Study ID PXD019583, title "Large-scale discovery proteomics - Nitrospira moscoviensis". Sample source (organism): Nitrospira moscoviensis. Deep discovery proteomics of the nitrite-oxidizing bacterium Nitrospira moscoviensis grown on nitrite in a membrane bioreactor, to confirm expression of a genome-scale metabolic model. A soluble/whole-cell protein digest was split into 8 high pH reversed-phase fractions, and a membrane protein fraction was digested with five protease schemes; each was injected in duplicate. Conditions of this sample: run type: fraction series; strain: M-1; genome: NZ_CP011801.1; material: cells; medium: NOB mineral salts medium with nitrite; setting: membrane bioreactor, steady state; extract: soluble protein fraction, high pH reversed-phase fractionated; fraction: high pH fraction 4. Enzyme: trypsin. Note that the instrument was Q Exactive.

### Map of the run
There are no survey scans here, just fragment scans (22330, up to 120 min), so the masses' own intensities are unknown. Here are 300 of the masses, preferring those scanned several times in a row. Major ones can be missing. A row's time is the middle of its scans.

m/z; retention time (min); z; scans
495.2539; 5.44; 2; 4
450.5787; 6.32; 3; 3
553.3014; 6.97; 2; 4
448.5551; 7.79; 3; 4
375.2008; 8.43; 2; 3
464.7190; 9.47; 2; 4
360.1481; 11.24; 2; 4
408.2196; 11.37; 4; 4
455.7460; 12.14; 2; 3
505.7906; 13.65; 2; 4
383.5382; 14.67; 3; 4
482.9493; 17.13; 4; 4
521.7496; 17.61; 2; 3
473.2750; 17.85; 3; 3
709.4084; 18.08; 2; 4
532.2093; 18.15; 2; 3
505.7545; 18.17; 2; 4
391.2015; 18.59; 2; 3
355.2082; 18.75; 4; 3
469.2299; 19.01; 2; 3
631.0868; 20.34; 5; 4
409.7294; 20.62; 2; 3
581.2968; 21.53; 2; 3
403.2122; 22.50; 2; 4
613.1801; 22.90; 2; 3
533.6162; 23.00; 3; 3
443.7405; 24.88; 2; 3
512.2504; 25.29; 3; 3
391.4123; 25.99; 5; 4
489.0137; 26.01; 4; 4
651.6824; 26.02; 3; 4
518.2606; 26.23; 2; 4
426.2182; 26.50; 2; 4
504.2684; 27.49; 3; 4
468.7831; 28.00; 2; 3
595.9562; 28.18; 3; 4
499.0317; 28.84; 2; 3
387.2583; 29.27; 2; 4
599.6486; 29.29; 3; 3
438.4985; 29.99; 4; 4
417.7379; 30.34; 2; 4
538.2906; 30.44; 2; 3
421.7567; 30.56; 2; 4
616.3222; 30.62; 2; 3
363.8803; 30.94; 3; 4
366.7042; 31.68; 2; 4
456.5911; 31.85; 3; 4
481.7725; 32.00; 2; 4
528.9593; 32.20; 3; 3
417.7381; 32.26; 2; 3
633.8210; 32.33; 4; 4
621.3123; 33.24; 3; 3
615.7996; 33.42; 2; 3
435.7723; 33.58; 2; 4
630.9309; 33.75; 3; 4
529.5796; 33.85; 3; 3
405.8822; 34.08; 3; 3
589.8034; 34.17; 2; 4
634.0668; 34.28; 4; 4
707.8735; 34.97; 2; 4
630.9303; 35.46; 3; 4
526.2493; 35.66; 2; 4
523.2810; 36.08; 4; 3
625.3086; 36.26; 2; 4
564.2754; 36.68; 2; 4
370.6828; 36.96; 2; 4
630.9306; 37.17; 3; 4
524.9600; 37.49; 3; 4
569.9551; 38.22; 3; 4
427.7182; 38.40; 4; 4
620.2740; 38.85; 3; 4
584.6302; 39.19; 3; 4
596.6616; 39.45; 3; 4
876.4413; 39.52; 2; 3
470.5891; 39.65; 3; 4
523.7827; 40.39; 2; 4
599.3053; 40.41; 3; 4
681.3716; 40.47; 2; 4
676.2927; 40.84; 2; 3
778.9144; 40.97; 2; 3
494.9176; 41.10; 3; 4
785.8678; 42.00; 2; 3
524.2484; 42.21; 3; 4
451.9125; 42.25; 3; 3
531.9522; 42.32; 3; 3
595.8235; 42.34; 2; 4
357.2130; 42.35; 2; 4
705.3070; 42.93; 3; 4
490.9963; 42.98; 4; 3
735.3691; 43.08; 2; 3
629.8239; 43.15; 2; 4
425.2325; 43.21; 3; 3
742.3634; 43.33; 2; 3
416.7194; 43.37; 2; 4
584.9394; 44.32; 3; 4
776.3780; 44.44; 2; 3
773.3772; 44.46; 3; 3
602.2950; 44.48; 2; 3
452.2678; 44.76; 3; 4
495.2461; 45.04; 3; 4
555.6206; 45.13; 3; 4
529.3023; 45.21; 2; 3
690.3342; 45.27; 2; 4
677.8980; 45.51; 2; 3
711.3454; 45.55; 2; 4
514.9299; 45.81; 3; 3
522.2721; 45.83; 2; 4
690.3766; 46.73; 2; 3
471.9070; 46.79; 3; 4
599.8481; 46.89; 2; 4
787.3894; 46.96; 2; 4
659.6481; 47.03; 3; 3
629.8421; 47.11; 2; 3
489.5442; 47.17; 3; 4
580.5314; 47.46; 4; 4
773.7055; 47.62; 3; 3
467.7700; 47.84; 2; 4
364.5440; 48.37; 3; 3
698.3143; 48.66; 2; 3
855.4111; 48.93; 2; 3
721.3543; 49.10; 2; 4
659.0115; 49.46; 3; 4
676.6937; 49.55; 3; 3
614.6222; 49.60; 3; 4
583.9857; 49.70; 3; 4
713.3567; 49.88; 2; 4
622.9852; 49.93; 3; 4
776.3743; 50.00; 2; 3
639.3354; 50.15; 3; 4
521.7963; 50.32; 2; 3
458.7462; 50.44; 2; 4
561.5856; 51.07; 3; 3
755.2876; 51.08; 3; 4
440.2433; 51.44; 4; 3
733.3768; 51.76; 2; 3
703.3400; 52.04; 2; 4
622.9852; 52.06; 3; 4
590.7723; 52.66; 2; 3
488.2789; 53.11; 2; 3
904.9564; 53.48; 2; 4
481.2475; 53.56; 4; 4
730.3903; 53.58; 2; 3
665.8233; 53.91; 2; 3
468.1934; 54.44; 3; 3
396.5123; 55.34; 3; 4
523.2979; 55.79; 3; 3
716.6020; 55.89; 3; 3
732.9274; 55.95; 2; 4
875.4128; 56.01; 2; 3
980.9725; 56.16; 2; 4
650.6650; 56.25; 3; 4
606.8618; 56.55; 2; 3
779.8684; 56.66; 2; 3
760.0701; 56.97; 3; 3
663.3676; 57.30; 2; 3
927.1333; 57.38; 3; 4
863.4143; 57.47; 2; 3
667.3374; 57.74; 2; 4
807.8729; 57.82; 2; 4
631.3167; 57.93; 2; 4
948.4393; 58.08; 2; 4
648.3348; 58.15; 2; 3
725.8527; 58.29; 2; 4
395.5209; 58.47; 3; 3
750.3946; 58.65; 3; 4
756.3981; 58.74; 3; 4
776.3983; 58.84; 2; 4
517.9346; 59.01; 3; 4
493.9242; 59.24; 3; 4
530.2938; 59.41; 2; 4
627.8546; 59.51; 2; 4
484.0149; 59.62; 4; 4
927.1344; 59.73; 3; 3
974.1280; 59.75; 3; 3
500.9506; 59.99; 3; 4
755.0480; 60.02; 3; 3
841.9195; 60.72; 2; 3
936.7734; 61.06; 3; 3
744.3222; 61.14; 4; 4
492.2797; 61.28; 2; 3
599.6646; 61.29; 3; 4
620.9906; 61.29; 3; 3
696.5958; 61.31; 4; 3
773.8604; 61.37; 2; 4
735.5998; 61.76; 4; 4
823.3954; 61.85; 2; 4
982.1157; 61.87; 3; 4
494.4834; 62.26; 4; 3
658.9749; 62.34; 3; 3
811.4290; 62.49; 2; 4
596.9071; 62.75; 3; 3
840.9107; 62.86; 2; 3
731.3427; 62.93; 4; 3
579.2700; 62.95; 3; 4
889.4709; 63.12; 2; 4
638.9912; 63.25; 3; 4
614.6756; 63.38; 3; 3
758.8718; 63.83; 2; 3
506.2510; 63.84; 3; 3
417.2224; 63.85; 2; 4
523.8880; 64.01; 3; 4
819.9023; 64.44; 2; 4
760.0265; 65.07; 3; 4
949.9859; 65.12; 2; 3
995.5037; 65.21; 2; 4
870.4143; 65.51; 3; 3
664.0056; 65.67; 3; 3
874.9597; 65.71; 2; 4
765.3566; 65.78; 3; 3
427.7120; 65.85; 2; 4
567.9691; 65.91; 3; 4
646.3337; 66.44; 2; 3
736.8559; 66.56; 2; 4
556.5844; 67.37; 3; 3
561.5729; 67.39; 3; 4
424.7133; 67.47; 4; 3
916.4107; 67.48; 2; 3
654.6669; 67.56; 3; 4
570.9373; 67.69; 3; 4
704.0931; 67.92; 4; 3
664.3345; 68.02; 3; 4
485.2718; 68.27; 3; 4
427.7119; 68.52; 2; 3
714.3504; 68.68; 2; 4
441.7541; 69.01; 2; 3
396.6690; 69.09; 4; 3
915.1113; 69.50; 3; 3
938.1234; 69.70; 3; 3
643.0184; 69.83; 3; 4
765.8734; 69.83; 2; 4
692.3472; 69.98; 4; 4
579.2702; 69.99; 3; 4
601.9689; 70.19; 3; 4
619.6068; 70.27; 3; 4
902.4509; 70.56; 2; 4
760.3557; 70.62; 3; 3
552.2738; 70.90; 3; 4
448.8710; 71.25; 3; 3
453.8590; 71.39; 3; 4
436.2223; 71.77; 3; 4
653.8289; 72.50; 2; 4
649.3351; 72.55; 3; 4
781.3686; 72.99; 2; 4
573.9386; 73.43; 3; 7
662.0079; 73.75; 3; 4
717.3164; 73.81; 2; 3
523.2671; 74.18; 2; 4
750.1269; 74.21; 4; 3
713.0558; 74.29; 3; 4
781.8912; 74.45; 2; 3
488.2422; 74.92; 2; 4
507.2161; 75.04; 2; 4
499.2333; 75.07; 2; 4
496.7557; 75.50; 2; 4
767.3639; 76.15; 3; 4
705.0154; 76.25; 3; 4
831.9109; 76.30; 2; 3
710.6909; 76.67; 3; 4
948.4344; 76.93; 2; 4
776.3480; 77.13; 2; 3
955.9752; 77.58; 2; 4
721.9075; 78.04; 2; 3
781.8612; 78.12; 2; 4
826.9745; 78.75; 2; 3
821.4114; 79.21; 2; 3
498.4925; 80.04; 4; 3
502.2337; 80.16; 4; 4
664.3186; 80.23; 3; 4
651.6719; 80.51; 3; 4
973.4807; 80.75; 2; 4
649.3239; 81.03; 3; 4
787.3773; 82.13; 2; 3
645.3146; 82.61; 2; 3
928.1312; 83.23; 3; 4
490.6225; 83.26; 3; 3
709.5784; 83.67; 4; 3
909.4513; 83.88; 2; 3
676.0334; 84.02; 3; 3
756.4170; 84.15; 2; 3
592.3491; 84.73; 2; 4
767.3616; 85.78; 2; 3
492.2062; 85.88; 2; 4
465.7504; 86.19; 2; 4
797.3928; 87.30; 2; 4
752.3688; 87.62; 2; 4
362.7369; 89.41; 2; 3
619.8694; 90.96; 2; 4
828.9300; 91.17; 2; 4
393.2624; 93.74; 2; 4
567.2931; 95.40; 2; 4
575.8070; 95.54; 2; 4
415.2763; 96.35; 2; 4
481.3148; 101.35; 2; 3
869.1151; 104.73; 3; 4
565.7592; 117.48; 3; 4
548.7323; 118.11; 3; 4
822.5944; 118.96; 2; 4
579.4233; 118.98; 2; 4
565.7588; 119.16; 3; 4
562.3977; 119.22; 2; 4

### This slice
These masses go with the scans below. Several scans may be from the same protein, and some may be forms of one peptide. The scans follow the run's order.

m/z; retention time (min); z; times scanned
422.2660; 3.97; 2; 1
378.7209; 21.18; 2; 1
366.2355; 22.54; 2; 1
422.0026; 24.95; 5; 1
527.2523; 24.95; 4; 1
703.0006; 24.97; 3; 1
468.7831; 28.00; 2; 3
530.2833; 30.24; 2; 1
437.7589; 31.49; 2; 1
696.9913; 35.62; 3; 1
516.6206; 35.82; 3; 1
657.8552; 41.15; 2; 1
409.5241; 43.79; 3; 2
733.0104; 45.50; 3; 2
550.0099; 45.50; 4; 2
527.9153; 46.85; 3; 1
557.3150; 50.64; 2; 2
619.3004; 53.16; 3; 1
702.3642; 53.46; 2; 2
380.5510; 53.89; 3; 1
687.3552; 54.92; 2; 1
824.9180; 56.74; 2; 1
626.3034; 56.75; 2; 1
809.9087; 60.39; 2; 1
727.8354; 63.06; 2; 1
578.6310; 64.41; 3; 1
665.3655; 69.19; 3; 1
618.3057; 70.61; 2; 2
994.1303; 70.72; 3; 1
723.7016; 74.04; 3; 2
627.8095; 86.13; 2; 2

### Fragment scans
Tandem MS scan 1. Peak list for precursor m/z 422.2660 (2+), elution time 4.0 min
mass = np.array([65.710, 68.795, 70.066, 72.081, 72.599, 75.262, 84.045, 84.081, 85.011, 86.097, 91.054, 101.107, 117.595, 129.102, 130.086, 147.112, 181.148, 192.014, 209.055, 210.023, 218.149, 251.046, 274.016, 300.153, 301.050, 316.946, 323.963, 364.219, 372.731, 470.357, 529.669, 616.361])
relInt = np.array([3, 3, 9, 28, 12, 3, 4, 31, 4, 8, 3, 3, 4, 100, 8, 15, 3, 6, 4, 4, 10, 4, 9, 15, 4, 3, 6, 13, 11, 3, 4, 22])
Marked peaks:
147.11: y1 +K
616.36: y6
129.10: y1-H2O
130.09: y1-NH3
101.11: a1
300.15: int(DAI)
72.08: imm. V
84.08: imm. K-NH3
86.10: imm. L/I
Putative IDs:
1. KVGDAILK	0.90

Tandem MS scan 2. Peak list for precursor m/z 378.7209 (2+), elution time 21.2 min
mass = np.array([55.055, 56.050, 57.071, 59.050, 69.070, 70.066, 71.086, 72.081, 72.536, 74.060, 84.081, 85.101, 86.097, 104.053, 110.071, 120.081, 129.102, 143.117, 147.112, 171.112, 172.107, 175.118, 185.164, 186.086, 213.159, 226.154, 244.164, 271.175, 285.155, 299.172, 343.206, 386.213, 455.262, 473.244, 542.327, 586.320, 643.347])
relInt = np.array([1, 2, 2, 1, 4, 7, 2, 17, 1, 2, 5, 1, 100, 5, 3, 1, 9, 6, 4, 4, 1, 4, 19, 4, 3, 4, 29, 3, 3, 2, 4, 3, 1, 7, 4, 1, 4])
Marked peaks:
175.12: y1 +R
386.21: y4 +GPG
473.24: y5 +S
643.35: y7 +GI
171.11: b2 +IG
285.16: y6-NH3++
143.12: a2
70.07: imm. P
86.10: imm. L/I
Putative IDs:
1. IGISGPGR	0.99

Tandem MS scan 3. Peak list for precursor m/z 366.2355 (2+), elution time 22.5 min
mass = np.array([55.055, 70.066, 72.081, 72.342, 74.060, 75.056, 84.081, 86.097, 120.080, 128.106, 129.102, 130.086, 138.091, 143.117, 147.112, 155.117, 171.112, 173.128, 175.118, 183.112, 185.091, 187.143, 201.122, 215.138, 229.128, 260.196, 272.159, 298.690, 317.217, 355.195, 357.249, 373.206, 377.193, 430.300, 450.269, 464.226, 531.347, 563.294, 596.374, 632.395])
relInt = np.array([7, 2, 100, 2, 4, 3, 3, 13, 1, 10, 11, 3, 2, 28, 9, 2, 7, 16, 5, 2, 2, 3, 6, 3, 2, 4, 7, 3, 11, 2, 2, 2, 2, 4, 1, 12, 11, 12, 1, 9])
Marked peaks:
147.11: y1 +K
260.20: y2 +L
317.22: y3 +G
430.30: y4 +L
531.35: y5 +T
632.40: y6 +T
201.12: b2 +VT
129.10: y1-H2O
130.09: y1-NH3
183.11: b2-H2O
173.13: a2
143.12: int(LG-CO)
171.11: int(LG)
187.14: int(TL-CO)
215.14: int(TL)
272.16: int(TLG)
373.21: int(TTLG)
72.08: imm. V
74.06: imm. T
84.08: imm. K-NH3
86.10: imm. L/I
Putative IDs:
1. VTTLGLK	0.99

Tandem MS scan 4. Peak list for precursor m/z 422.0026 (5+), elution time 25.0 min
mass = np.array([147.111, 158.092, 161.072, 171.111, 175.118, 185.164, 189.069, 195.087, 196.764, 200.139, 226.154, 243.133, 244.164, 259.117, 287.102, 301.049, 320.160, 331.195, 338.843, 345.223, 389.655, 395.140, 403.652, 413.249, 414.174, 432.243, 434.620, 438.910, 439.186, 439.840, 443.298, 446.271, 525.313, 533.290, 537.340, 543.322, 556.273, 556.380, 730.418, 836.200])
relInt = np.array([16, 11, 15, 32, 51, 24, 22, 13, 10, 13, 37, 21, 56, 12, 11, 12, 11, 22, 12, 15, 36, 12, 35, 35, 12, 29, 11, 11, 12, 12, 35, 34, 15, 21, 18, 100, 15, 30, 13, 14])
Marked peaks:
175.12: y1 +R
345.22: y3 +GL
446.27: y4 +T
543.32: y5 +P
413.25: y8++ +GPK
403.65: b7++
158.09: y1-NH3
525.31: y5-H2O
395.14: b7-NH3++
Putative IDs:
1. C(cam)EGHQGHVFNDGPKPTGLR	0.90

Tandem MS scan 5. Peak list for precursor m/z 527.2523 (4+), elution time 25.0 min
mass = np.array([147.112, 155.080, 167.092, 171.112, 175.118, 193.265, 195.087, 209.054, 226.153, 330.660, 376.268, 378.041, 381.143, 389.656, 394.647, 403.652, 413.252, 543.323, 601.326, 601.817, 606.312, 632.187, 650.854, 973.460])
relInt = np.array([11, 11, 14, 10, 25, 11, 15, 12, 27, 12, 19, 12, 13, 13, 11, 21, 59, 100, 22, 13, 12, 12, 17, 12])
The same neutral mass as scan 4, at another charge and at about the same time. Recurring here: that scan's b7++, y1, y5 and y8++.
Marked peaks:
175.12: y1 +R
543.32: y5
413.25: y8++ +GPK
601.33: y11++ +FND
650.85: y12++ +V
606.31: y17+++
403.65: b7++
394.65: b7-H2O++
155.08: int(GP)
167.09: int(GH-CO)
171.11: int(GL)
195.09: int(GH)
Putative IDs:
1. C(cam)EGHQGHVFNDGPKPTGLR	0.90

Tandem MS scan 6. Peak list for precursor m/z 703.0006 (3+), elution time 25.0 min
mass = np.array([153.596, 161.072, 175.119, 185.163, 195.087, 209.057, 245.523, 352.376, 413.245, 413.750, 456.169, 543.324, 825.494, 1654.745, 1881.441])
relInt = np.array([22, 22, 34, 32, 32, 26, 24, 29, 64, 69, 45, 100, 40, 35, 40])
Marked peaks:
175.12: y1 +R
543.32: y5
825.49: y8 +GPK
413.25: y8++
413.75: y8++ 13C
Putative IDs:
1. C(cam)EGHQGHVFNDGPKPTGLR at M+1	0.60

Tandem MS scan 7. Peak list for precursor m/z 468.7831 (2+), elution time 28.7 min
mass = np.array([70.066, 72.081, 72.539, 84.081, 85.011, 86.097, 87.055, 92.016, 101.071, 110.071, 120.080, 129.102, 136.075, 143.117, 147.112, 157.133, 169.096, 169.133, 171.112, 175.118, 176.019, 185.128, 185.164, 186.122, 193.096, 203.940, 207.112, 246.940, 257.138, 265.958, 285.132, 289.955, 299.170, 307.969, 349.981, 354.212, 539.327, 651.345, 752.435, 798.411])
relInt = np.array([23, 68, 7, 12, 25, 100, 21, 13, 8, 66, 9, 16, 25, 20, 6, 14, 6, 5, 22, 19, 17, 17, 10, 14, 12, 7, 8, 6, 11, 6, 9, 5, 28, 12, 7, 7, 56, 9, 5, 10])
Marked peaks:
175.12: y1 +R
539.33: y5
752.44: y7 +NV
185.13: b2 +LA
299.17: b3 +N
354.21: y3-NH3
157.13: a2
169.10: int(PA)
70.07: imm. P
72.08: imm. V
86.10: imm. L/I
87.06: imm. N
Putative IDs:
1. LANVPAPVR	0.99

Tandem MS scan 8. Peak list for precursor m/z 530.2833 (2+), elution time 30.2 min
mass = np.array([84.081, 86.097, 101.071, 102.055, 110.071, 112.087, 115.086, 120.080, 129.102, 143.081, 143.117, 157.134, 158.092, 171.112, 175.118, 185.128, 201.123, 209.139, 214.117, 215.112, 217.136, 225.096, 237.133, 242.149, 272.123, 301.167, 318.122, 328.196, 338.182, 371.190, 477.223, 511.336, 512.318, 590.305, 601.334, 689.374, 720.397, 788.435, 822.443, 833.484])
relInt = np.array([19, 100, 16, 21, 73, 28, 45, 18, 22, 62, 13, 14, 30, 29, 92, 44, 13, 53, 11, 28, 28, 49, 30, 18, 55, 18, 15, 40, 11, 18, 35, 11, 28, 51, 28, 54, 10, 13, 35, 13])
Marked peaks:
175.12: y1 +R
477.22: y4 +AAC(cam)
590.31: y5 +L
689.37: y6 +V
788.44: y7 +V
143.08: b2 +AA
272.12: b3 +E
371.19: b4 +V
158.09: y1-NH3
318.12: y2-NH3
115.09: a2
157.13: int(LA-CO)
185.13: int(LA)
86.10: imm. L/I
102.06: imm. E
112.09: imm. R-NH3
Putative IDs:
1. AAEVVLAAC(cam)R	0.99

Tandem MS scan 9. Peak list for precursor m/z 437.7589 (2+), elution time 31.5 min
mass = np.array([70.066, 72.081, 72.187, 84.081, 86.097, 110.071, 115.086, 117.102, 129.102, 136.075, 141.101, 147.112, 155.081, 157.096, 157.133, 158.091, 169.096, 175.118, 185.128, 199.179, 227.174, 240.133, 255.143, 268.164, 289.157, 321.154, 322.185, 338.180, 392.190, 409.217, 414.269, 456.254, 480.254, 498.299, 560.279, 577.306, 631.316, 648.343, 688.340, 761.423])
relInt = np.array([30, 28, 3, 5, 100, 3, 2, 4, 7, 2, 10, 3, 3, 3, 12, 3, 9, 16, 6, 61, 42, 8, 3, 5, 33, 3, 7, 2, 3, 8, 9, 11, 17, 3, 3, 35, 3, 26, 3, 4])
Marked peaks:
175.12: y1 +R
338.18: y2 +Y
409.22: y3 +A
480.25: y4 +A
577.31: y5 +P
289.16: y5++
648.34: y6 +A
761.42: y7 +L
227.17: b2 +LL
158.09: y1-NH3
321.15: y2-NH3
392.19: y3-NH3
560.28: y5-NH3
631.32: y6-NH3
199.18: a2
141.10: int(AP-CO)
157.13: int(LA-CO)
169.10: int(AP)
185.13: int(LA)
240.13: int(APA)
70.07: imm. P
86.10: imm. L/I
136.08: imm. Y
Putative IDs:
1. LLAPAAYR	0.99

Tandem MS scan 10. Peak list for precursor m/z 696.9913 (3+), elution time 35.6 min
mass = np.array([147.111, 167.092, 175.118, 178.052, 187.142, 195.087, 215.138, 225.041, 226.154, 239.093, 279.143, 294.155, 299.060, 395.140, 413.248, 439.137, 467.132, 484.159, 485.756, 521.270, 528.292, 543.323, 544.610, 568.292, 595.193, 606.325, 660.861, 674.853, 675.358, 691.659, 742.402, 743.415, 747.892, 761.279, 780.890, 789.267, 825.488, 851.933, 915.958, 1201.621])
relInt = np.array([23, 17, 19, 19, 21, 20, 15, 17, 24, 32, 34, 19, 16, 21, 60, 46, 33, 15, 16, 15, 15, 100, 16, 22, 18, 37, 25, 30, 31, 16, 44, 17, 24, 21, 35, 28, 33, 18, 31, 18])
Marked peaks:
175.12: y1 +R
543.32: y5
825.49: y8 +GPK
413.25: y8++
1201.62: y11 +FND
747.89: y14++ +GHV
484.16: b4
595.19: b5 +Q(-nh3)
789.27: b7 +GH
395.14: b7++
761.28: a7
294.16: int(GHV)
Putative IDs:
1. C(cam)EGHQ(-nh3)GHVFNDGPKPTGLR	0.40

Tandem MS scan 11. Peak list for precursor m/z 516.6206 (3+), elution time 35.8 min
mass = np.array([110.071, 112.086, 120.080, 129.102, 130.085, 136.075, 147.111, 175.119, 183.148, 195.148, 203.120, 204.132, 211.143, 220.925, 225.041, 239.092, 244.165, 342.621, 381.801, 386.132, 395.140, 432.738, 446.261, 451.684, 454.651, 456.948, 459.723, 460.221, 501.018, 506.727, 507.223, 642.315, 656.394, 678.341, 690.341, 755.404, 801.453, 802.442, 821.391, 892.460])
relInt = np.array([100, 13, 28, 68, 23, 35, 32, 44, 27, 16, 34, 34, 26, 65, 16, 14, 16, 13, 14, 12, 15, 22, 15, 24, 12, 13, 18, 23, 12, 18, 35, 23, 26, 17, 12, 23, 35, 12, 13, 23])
Marked peaks:
147.11: y1 +K
204.13: y2 +G
446.26: y4 +LE
656.39: y6 +PL
642.32: b5
755.40: b6 +L
892.46: b7 +H
129.10: y1-H2O
130.09: y1-NH3
110.07: imm. H
112.09: imm. R-NH3
Putative IDs:
1. IDRQELHPLLEGK	0.99

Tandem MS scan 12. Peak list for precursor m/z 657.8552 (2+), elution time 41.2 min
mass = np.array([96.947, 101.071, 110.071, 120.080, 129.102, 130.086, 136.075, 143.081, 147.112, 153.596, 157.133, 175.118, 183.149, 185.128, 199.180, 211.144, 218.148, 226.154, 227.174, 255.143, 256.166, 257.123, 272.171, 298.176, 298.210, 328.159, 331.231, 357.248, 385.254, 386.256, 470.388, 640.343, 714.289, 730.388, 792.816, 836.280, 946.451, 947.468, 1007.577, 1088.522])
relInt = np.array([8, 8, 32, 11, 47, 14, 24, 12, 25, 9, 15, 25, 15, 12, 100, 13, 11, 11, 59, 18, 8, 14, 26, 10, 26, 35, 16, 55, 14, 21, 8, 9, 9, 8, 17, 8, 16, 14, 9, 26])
Marked peaks:
147.11: y1 +K
357.25: y3 +PI
730.39: y7
946.45: y9 +SE
1088.52: y11 +AA
227.17: b2 +IL
298.21: b3 +A
129.10: y1-H2O
130.09: y1-NH3
199.18: a2
143.08: int(AA)
157.13: int(LA-CO)
183.15: int(PI-CO)
185.13: int(LA)
211.14: int(PI)
256.17: int(LAA)
Putative IDs:
1. ILAASEGC(cam)GVPIK	0.99

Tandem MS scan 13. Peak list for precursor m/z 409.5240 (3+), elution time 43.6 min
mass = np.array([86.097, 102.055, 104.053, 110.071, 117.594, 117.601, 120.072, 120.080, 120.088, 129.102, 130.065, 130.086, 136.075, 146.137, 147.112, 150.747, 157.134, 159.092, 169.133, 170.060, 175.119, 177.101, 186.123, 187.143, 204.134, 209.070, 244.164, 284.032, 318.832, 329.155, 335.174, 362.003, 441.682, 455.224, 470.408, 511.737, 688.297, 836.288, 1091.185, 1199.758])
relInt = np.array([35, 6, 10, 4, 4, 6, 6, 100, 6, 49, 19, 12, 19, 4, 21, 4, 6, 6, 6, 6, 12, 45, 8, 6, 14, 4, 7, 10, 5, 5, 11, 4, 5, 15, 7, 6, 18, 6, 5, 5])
Marked peaks: no assignments
Putative IDs: unassigned

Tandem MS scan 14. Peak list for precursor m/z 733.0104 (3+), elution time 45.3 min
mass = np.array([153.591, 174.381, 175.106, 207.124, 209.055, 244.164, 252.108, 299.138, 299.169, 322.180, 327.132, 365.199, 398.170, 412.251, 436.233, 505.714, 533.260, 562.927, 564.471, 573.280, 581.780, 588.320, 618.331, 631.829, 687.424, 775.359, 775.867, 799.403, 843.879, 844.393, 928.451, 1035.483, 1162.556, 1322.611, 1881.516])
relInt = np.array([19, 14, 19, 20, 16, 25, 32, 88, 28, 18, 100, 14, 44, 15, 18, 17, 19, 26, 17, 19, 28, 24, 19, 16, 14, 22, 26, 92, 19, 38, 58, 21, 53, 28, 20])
Marked peaks:
588.32: y5
799.40: y8 +GGP
928.45: y9 +E
533.26: y10++ +H
1162.56: y11 +P
581.78: y11++
1322.61: y12 +C(cam)
775.36: y14++ +NI
843.88: y15++ +H
327.13: b2 +YY
398.17: b3 +A
1035.48: b8
573.28: y11-NH3++
299.14: a2
252.11: int(HN)
775.87: y14++ 13C
Putative IDs:
1. YYAIHNIC(cam)PHEGGPLNEGR	0.99

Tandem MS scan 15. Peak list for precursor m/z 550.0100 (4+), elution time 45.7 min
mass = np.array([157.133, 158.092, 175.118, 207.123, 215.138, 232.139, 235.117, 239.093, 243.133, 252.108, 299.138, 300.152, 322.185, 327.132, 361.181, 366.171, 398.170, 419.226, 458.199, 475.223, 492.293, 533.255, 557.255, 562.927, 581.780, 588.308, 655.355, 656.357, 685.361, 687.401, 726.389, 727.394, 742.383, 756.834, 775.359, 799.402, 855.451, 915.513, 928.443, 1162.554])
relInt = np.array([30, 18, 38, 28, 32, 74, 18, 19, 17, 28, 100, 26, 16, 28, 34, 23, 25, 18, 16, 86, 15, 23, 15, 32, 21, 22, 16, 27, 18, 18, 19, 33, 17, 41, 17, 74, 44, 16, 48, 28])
The same neutral mass as scan 14, at another charge and at about the same time. The peaks in common include scan 14's b3, y5, y8, y9, y10++, y11, y11++ and y14++.
Marked peaks:
175.12: y1 +R
232.14: y2 +G
361.18: y3 +E
475.22: y4 +N
588.31: y5 +L
685.36: y6 +P
742.38: y7 +G
799.40: y8 +G
928.44: y9 +E
533.26: y10++ +H
1162.55: y11 +P
581.78: y11++
775.36: y14++ +NIC(cam)
562.93: y15+++ +H
327.13: b2 +YY
398.17: b3 +A
756.83: b13++
158.09: y1-NH3
458.20: y4-NH3
299.14: a2
207.12: int(PH-CO)
235.12: int(PH)
252.11: int(HN)
322.19: int(AIH)
Putative IDs:
1. YYAIHNIC(cam)PHEGGPLNEGR	0.99

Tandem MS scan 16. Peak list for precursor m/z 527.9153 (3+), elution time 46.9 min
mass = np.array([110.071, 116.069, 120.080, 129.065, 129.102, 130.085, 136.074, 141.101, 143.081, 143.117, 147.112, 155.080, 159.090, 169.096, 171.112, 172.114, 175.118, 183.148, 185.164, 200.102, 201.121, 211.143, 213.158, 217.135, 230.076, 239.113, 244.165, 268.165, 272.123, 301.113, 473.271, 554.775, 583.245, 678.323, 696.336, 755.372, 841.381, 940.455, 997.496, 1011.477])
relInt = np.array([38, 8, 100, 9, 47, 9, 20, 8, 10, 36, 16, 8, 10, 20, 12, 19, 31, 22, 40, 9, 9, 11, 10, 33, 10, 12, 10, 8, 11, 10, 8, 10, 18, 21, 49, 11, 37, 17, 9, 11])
Marked peaks:
175.12: y1 +R
678.32: y5
841.38: y6 +Y
940.46: y7 +V
1011.48: y8 +A
554.78: y9++ +P
217.14: a2
268.17: int(PAV)
136.07: imm. Y
Putative IDs:
1. MLDNPAVYEDMKR	0.99

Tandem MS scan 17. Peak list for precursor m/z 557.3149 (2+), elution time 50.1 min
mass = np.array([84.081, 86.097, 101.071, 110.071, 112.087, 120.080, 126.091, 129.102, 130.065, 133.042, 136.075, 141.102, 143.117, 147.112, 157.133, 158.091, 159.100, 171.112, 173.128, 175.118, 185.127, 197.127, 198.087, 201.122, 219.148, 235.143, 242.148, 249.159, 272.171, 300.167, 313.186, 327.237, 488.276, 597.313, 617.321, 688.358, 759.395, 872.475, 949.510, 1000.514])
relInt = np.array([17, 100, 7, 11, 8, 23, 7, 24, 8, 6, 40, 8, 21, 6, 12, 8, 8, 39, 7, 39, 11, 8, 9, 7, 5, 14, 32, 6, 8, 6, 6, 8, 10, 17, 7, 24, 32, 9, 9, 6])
Marked peaks:
175.12: y1 +R
488.28: y4 +ALE
617.32: y5 +E
688.36: y6 +A
759.40: y7 +A
872.48: y8 +L
171.11: b2 +LG
242.15: b3 +A
158.09: y1-NH3
143.12: a2
157.13: int(AL-CO)
185.13: int(AL)
313.19: int(GALA)
86.10: imm. L/I
112.09: imm. R-NH3
Putative IDs:
1. LGALAAEALER	0.99

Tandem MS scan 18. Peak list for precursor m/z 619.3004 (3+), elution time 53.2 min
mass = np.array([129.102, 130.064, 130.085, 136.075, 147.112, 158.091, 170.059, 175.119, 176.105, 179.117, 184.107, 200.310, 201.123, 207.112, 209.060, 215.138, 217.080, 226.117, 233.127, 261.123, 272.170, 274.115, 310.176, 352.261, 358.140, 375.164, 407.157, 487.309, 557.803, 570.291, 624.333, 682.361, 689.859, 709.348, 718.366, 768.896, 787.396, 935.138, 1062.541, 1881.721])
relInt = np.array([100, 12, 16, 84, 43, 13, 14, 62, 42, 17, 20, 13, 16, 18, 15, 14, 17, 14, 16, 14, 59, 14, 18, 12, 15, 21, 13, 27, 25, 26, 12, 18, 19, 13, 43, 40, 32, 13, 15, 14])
Marked peaks:
175.12: y1 +R
487.31: y4 +GVR
557.80: y10++
689.86: y12++ +TY
718.37: y13++ +G
768.90: y14++ +T
158.09: y1-NH3
682.36: y6-NH3
136.08: imm. Y
Putative IDs:
1. DGFTGTYTNISPDGVRR	0.90

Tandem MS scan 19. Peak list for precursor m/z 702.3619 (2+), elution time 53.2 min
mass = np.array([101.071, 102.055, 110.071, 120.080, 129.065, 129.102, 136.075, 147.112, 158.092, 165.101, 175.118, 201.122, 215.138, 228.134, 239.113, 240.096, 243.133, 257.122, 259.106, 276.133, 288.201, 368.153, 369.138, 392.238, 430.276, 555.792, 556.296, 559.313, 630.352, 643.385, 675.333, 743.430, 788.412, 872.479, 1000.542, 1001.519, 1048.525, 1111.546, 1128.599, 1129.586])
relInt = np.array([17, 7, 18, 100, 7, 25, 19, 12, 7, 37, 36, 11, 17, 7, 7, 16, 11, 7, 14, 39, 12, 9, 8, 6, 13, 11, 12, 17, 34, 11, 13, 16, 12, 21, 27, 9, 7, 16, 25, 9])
Marked peaks:
175.12: y1 +R
288.20: y2 +L
430.28: y4 +AA
559.31: y5 +E
630.35: y6 +A
743.43: y7 +L
872.48: y8 +E
1000.54: y9 +Q
1128.60: y10 +Q
276.13: b2 +FQ
158.09: y1-NH3
555.79: y10-H2O++
556.30: y10-NH3++
259.11: b2-NH3
215.14: int(EL-CO)
243.13: int(EL)
257.12: int(QQ)
101.07: imm. Q
102.06: imm. E
120.08: imm. F
Putative IDs:
1. FQQQELAEAALR	0.99

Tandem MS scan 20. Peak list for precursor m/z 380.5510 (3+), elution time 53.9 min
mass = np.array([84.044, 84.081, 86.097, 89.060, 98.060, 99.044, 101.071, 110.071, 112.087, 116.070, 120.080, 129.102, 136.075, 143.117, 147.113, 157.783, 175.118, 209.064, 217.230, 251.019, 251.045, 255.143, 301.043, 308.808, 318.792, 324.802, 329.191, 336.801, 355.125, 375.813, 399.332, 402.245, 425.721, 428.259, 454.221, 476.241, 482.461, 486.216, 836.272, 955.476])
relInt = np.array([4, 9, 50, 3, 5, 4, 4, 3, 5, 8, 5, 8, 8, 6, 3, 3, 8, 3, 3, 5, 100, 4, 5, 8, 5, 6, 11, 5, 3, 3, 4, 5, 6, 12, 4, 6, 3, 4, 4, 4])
Marked peaks:
175.12: y1 +R
329.19: y3 +GP
428.26: y4 +V
486.22: b5
255.14: y2-NH3
84.04: imm. E-H2O
86.10: imm. L/I
112.09: imm. R-NH3
Putative IDs:
1. LEGADILVGPR	0.90

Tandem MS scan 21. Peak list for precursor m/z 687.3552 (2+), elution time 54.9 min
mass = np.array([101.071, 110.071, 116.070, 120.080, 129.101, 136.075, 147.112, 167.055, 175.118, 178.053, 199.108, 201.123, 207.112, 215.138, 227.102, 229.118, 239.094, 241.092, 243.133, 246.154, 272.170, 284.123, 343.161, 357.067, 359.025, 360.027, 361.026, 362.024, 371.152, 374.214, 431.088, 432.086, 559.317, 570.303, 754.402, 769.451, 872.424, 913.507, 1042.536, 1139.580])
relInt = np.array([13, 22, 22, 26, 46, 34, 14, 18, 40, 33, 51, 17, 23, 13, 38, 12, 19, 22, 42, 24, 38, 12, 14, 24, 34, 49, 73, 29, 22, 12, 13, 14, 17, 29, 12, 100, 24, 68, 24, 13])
Marked peaks:
175.12: y1 +R
246.15: y2 +A
559.32: y5 +ALE
769.45: y7 +PI
913.51: y9 +GS
1042.54: y10 +E
570.30: y11++ +P
207.11: a2
284.12: int(PEG)
371.15: int(SPEG)
120.08: imm. F
Putative IDs:
1. FSPEGSPIALEAR	0.99

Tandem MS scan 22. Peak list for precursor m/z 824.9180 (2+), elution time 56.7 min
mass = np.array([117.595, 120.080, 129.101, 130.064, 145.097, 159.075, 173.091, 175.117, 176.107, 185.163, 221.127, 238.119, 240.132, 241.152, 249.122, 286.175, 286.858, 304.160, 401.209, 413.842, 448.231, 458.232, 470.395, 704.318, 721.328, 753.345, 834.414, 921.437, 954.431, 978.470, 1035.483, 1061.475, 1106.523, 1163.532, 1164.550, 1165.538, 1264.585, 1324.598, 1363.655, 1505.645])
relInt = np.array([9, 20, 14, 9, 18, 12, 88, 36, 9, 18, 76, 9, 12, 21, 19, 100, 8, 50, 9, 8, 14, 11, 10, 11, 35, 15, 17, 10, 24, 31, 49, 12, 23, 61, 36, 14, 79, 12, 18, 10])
Marked peaks:
175.12: y1 +R
448.23: y3 +LC(cam)
721.33: y6 +GSE
834.41: y7 +I
921.44: y8 +S
978.47: y9 +G
1035.48: y10 +G
1106.52: y11 +A
1163.53: y12 +G
1264.59: y13 +T
1363.66: y14 +V
173.09: b2 +TA
286.18: b3 +L
145.10: a2
159.08: int(TG)
Putative IDs:
1. TALVTGAGGSIGSELC(cam)R	0.99

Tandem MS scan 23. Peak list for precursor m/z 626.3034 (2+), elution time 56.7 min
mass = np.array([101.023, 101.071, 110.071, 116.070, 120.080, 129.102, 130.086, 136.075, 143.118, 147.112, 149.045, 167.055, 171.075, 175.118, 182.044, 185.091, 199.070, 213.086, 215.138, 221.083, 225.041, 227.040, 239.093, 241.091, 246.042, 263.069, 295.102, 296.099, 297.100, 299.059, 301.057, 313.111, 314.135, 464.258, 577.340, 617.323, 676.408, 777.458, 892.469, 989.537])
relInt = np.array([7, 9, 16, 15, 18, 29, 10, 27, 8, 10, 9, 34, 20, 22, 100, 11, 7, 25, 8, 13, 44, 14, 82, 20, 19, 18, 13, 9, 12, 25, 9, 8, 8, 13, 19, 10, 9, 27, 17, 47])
Marked peaks:
175.12: y1 +R
464.26: y4 +FAA
577.34: y5 +L
676.41: y6 +V
777.46: y7 +T
989.54: y9 +PD
263.07: b2 +DM(ox)
199.07: b2-CH4SO
314.14: int(PDT)
120.08: imm. F
Putative IDs:
1. DM(ox)PDTVLFAAR	0.99

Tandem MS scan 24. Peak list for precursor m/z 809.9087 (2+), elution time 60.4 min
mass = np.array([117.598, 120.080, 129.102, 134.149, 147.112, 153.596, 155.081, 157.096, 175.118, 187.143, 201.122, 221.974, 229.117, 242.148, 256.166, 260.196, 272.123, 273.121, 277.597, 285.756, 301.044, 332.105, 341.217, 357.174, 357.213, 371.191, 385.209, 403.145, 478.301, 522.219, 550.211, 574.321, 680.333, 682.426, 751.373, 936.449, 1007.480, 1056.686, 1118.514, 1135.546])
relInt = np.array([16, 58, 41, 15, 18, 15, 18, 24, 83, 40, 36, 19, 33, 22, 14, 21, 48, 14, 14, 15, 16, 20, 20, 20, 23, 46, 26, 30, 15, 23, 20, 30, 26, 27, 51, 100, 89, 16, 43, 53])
Marked peaks:
175.12: y1 +R
680.33: y6
751.37: y7 +A
936.45: y9 +GQ
1007.48: y10 +A
1135.55: y11 +Q
157.10: b2 +VG
256.17: b3 +V
371.19: b4 +D
273.12: y2-NH3
1118.51: y11-NH3
129.10: a2
201.12: int(DL-CO)
229.12: int(DL)
242.15: int(LQ)
272.12: int(GVD)
357.17: int(DLQ)
385.21: int(GVDL)
120.08: imm. F
Putative IDs:
1. VGVDLQAGQAGSFVDR	0.99

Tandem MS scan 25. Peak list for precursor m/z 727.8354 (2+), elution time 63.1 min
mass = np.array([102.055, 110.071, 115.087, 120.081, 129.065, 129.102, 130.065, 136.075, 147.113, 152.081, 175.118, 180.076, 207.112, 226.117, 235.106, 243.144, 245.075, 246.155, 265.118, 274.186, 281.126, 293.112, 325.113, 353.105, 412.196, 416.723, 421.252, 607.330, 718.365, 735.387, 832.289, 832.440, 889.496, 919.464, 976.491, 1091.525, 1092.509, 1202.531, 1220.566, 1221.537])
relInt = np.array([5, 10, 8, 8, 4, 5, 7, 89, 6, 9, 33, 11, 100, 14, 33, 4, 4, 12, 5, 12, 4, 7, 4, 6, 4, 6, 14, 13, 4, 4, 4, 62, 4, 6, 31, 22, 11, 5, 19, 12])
Marked peaks:
175.12: y1 +R
274.19: y2 +V
421.25: y3 +F
607.33: y4 +W
735.39: y5 +Q
832.44: y6 +P
416.72: y6++
919.46: y7 +S
976.49: y8 +G
1091.53: y9 +D
1220.57: y10 +E
235.11: b2 +AY
718.37: y5-NH3
207.11: a2
226.12: int(PQ)
245.08: int(ED)
265.12: int(YE-CO)
293.11: int(YE)
412.20: int(PQW)
102.06: imm. E
120.08: imm. F
136.08: imm. Y
Putative IDs:
1. AYEDGSPQWFVR	0.99

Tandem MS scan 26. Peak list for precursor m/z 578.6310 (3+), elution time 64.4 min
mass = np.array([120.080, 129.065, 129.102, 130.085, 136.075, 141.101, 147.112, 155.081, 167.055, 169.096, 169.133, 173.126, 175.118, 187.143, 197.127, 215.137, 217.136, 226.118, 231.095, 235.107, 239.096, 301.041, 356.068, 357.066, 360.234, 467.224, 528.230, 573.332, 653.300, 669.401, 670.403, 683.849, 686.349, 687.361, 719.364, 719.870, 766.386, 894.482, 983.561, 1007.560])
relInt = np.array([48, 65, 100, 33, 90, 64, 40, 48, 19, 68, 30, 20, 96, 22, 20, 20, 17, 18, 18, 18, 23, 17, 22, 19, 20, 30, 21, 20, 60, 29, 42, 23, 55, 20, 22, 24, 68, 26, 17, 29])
Marked peaks:
175.12: y1 +R
467.22: y3 +YE
653.30: y4 +W
766.39: y5 +L
894.48: y6 +K
1007.56: y7 +L
683.85: y10++ +TEE
719.36: y11++ +A
129.07: b2 +GA
528.23: int(PATEE)
136.08: imm. Y
719.87: y11++ 13C
Putative IDs:
1. GAAPATEELKLWYER	0.99

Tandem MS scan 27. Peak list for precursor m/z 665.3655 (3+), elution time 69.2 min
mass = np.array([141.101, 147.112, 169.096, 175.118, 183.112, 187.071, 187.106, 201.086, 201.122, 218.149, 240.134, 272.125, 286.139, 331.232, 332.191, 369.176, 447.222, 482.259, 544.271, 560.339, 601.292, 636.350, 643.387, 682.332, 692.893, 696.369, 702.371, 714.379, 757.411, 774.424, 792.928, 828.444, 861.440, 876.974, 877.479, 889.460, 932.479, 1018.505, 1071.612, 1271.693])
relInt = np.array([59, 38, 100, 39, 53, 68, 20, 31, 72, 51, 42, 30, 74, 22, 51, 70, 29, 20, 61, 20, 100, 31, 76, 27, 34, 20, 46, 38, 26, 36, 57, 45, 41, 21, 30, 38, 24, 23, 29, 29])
Marked peaks:
147.11: y1 +K
218.15: y2 +A
331.23: y3 +I
702.37: y7
1071.61: y11
1271.69: y13 +AE
636.35: y13++
692.89: y14++ +I
757.41: y15++ +E
792.93: y16++ +A
828.44: y17++ +A
876.97: y18++ +P
201.12: y2-NH3
240.13: int(PAA)
272.13: int(AAE)
369.18: int(PAAE)
482.26: int(PAAEI)
877.48: y18++ 13C
Putative IDs:
1. AGIPAAEIAEAGLKGQADIAK	0.99

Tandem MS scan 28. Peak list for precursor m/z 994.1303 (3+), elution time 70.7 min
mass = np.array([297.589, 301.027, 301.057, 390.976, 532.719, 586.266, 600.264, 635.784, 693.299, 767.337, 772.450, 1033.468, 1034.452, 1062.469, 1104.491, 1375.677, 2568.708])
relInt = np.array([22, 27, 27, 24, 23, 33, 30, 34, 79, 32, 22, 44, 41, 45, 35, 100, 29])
Marked peaks:
772.45: y6
1375.68: y11
1062.47: b10
600.26: b11++ +H
635.78: b12++ +A
693.30: b13++ +D
Putative IDs:
1. SYRPMPSEGGHADFAPNNDYEIELLR at M+2	0.60

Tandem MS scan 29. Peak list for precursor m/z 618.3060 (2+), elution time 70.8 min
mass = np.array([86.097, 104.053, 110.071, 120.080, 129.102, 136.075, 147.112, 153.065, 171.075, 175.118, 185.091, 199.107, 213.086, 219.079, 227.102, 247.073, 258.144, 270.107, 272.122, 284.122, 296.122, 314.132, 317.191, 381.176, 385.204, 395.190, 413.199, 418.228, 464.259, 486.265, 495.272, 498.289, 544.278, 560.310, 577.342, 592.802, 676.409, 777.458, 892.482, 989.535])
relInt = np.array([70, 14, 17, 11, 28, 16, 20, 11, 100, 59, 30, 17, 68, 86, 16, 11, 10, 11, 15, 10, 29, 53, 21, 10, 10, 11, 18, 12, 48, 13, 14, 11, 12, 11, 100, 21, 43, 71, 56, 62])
Against scan 23, this peptide measures about 15.99 Da lighter. The peaks in common include scan 23's y1, y4, y5, y6, y7 and y9. Shifted by that mass: scan 23's b2 to 247.07.
Marked peaks:
175.12: y1 +R
317.19: y3 +AA
464.26: y4 +F
577.34: y5 +L
676.41: y6 +V
777.46: y7 +T
892.48: y8 +D
989.54: y9 +P
495.27: y9++
247.07: b2 +DM
560.31: y5-NH3
486.27: y9-H2O++
219.08: a2
185.09: int(PD-CO)
213.09: int(PD)
296.12: int(PDT-H2O)
314.13: int(PDT)
413.20: int(PDTV)
86.10: imm. L/I
104.05: imm. M
120.08: imm. F
Putative IDs:
1. DMPDTVLFAAR	0.99

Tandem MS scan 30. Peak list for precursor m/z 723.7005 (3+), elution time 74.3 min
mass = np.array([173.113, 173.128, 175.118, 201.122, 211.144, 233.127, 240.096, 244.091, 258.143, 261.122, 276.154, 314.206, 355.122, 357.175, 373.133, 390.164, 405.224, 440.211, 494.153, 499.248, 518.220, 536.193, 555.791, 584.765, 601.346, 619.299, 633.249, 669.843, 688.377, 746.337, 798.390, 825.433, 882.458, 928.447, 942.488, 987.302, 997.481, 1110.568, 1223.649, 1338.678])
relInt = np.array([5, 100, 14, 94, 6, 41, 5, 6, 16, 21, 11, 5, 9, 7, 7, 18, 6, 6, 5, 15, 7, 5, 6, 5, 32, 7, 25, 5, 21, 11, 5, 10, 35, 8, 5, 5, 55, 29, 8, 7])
Marked peaks:
175.12: y1 +R
405.22: y3 +MV
601.35: y5 +PV
688.38: y6 +S
825.43: y7 +H
882.46: y8 +G
997.48: y9 +N(deam)
499.25: y9++
1110.57: y10 +I
555.79: y10++
1223.65: y11 +I
1338.68: y12 +D
669.84: y12++
798.39: y14++ +EQ
928.45: y16++ +PY
619.30: y16+++
201.12: b2 +TV
314.21: b3 +L
173.13: a2
211.14: int(LP)
233.13: int(PY-CO)
244.09: int(QD)
261.12: int(PY)
355.12: int(EQD-H2O)
357.18: int(QDI)
373.13: int(EQD)
390.16: int(PYE)
518.22: int(PYEQ)
536.19: int(YEQD)
633.25: int(PYEQD)
746.34: int(PYEQDI)
Putative IDs:
1. TVLPYEQDIIN(deam)GHSPVMVR	0.99

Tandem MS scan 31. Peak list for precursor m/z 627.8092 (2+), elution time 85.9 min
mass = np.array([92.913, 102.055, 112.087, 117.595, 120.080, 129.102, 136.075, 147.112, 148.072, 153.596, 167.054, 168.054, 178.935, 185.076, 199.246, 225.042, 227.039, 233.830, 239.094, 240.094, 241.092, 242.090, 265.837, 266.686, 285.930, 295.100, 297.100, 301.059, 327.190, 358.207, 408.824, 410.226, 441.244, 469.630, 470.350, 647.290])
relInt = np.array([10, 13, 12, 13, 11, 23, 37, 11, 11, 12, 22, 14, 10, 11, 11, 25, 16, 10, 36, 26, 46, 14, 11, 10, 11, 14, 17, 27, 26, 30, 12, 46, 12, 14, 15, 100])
Marked peaks: no assignments
Putative IDs: unidentified

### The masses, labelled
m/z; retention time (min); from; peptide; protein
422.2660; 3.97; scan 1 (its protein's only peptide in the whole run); KVGDAILK; flgM (rests on one peptide)
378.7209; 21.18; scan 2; IGISGPGR; ecfE
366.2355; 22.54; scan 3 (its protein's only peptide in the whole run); VTTLGLK; ribE (rests on one peptide)
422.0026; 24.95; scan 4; C(cam)EGHQGHVFNDGPKPTGLR; msrB
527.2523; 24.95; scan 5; C(cam)EGHQGHVFNDGPKPTGLR; msrB
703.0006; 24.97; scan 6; C(cam)EGHQGHVFNDGPKPTGLR at M+1 (uncertain); msrB, if the peptide is right
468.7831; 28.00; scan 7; LANVPAPVR; Light-independent protochlorophyllide reductase subunit B-like C-terminal domain-containing protein (A0A0K2GGS8)
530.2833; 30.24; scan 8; AAEVVLAAC(cam)R; lpxB
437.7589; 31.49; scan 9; LLAPAAYR; msrB
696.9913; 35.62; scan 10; C(cam)EGHQ(-nh3)GHVFNDGPKPTGLR (only a guess); msrB, if the peptide is right
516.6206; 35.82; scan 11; IDRQELHPLLEGK; epsC
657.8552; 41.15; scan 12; ILAASEGC(cam)GVPIK; epsC
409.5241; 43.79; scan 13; no label; -
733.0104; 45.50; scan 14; YYAIHNIC(cam)PHEGGPLNEGR; Putative 2Fe-2S ferredoxin (A0A0K2GJR2)
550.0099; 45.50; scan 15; YYAIHNIC(cam)PHEGGPLNEGR; Putative 2Fe-2S ferredoxin (A0A0K2GJR2)
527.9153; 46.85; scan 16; MLDNPAVYEDMKR; lpxB
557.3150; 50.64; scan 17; LGALAAEALER; recN
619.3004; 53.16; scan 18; DGFTGTYTNISPDGVRR; SGNH hydrolase-type esterase domain-containing protein (A0A0K2G773)
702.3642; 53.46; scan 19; FQQQELAEAALR; recN
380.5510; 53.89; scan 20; LEGADILVGPR; Putative 2Fe-2S ferredoxin (A0A0K2GJR2)
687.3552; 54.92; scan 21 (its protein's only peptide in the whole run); FSPEGSPIALEAR; histidine kinase (A0A0K2GAE7) (rests on one peptide)
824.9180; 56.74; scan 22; TALVTGAGGSIGSELC(cam)R; epsC
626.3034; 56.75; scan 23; DM(ox)PDTVLFAAR; DUF4261 domain-containing protein (A0A0K2GIA8)
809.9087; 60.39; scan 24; VGVDLQAGQAGSFVDR; Light-independent protochlorophyllide reductase subunit B-like C-terminal domain-containing protein (A0A0K2GGS8)
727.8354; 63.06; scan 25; AYEDGSPQWFVR; Light-independent protochlorophyllide reductase subunit B-like C-terminal domain-containing protein (A0A0K2GGS8)
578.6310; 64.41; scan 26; GAAPATEELKLWYER; DUF4261 domain-containing protein (A0A0K2GIA8)
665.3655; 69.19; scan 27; AGIPAAEIAEAGLKGQADIAK; glk
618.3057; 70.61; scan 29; DMPDTVLFAAR; DUF4261 domain-containing protein (A0A0K2GIA8)
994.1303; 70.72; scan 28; SYRPMPSEGGHADFAPNNDYEIELLR at M+2 (uncertain); glk, if the peptide is right
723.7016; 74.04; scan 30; TVLPYEQDIIN(deam)GHSPVMVR; SGNH hydrolase-type esterase domain-containing protein (A0A0K2G773)
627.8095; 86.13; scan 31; no label; -

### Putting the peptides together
- Scans 4, 5 and 9: 2 peptides of peptide-methionine (R)-S-oxide reductase (msrB, A0A0K2GDQ0). These scans cover residues 23-30 and 108-126 of its 139 residues. Scans 6 and 10 may belong here too.
- Scans 7, 24 and 25: 3 peptides of Light-independent protochlorophyllide reductase subunit B-like C-terminal domain-containing protein (NITMOv2_3652, A0A0K2GGS8). These scans cover residues 19-30, 40-55 and 117-125 of its 164 residues.
- Scans 8 and 16: 2 peptides of Lipid-A-disaccharide synthase (lpxB, A0A0K2GG48). These scans cover residues 336-348 and 366-375 of its 376 residues.
- Scans 11, 12 and 22: 3 peptides of Putative polysaccharide biosynthesis protein EpsC (epsC, A0A0K2GFY8). These scans cover residues 242-254 and 288-317 of its 633 residues.
- Scans 14, 15 and 20: 2 peptides of Putative 2Fe-2S ferredoxin (NITMOv2_4488, A0A0K2GJR2). These scans cover residues 37-55 and 92-102 of its 105 residues.
- Scans 17 and 19: 2 peptides of DNA repair protein RecN (recN, A0A0K2GA97). These scans cover residues 194-205 and 225-235 of its 559 residues.
- Scans 18 and 30: 2 peptides of SGNH hydrolase-type esterase domain-containing protein (NITMOv2_0347, A0A0K2G773). These scans cover residues 91-107 and 303-321 of its 397 residues.
- Scans 23, 26 and 29: 2 peptides of DUF4261 domain-containing protein (NITMOv2_4327, A0A0K2GIA8). These scans cover residues 24-38 and 102-112 of its 249 residues.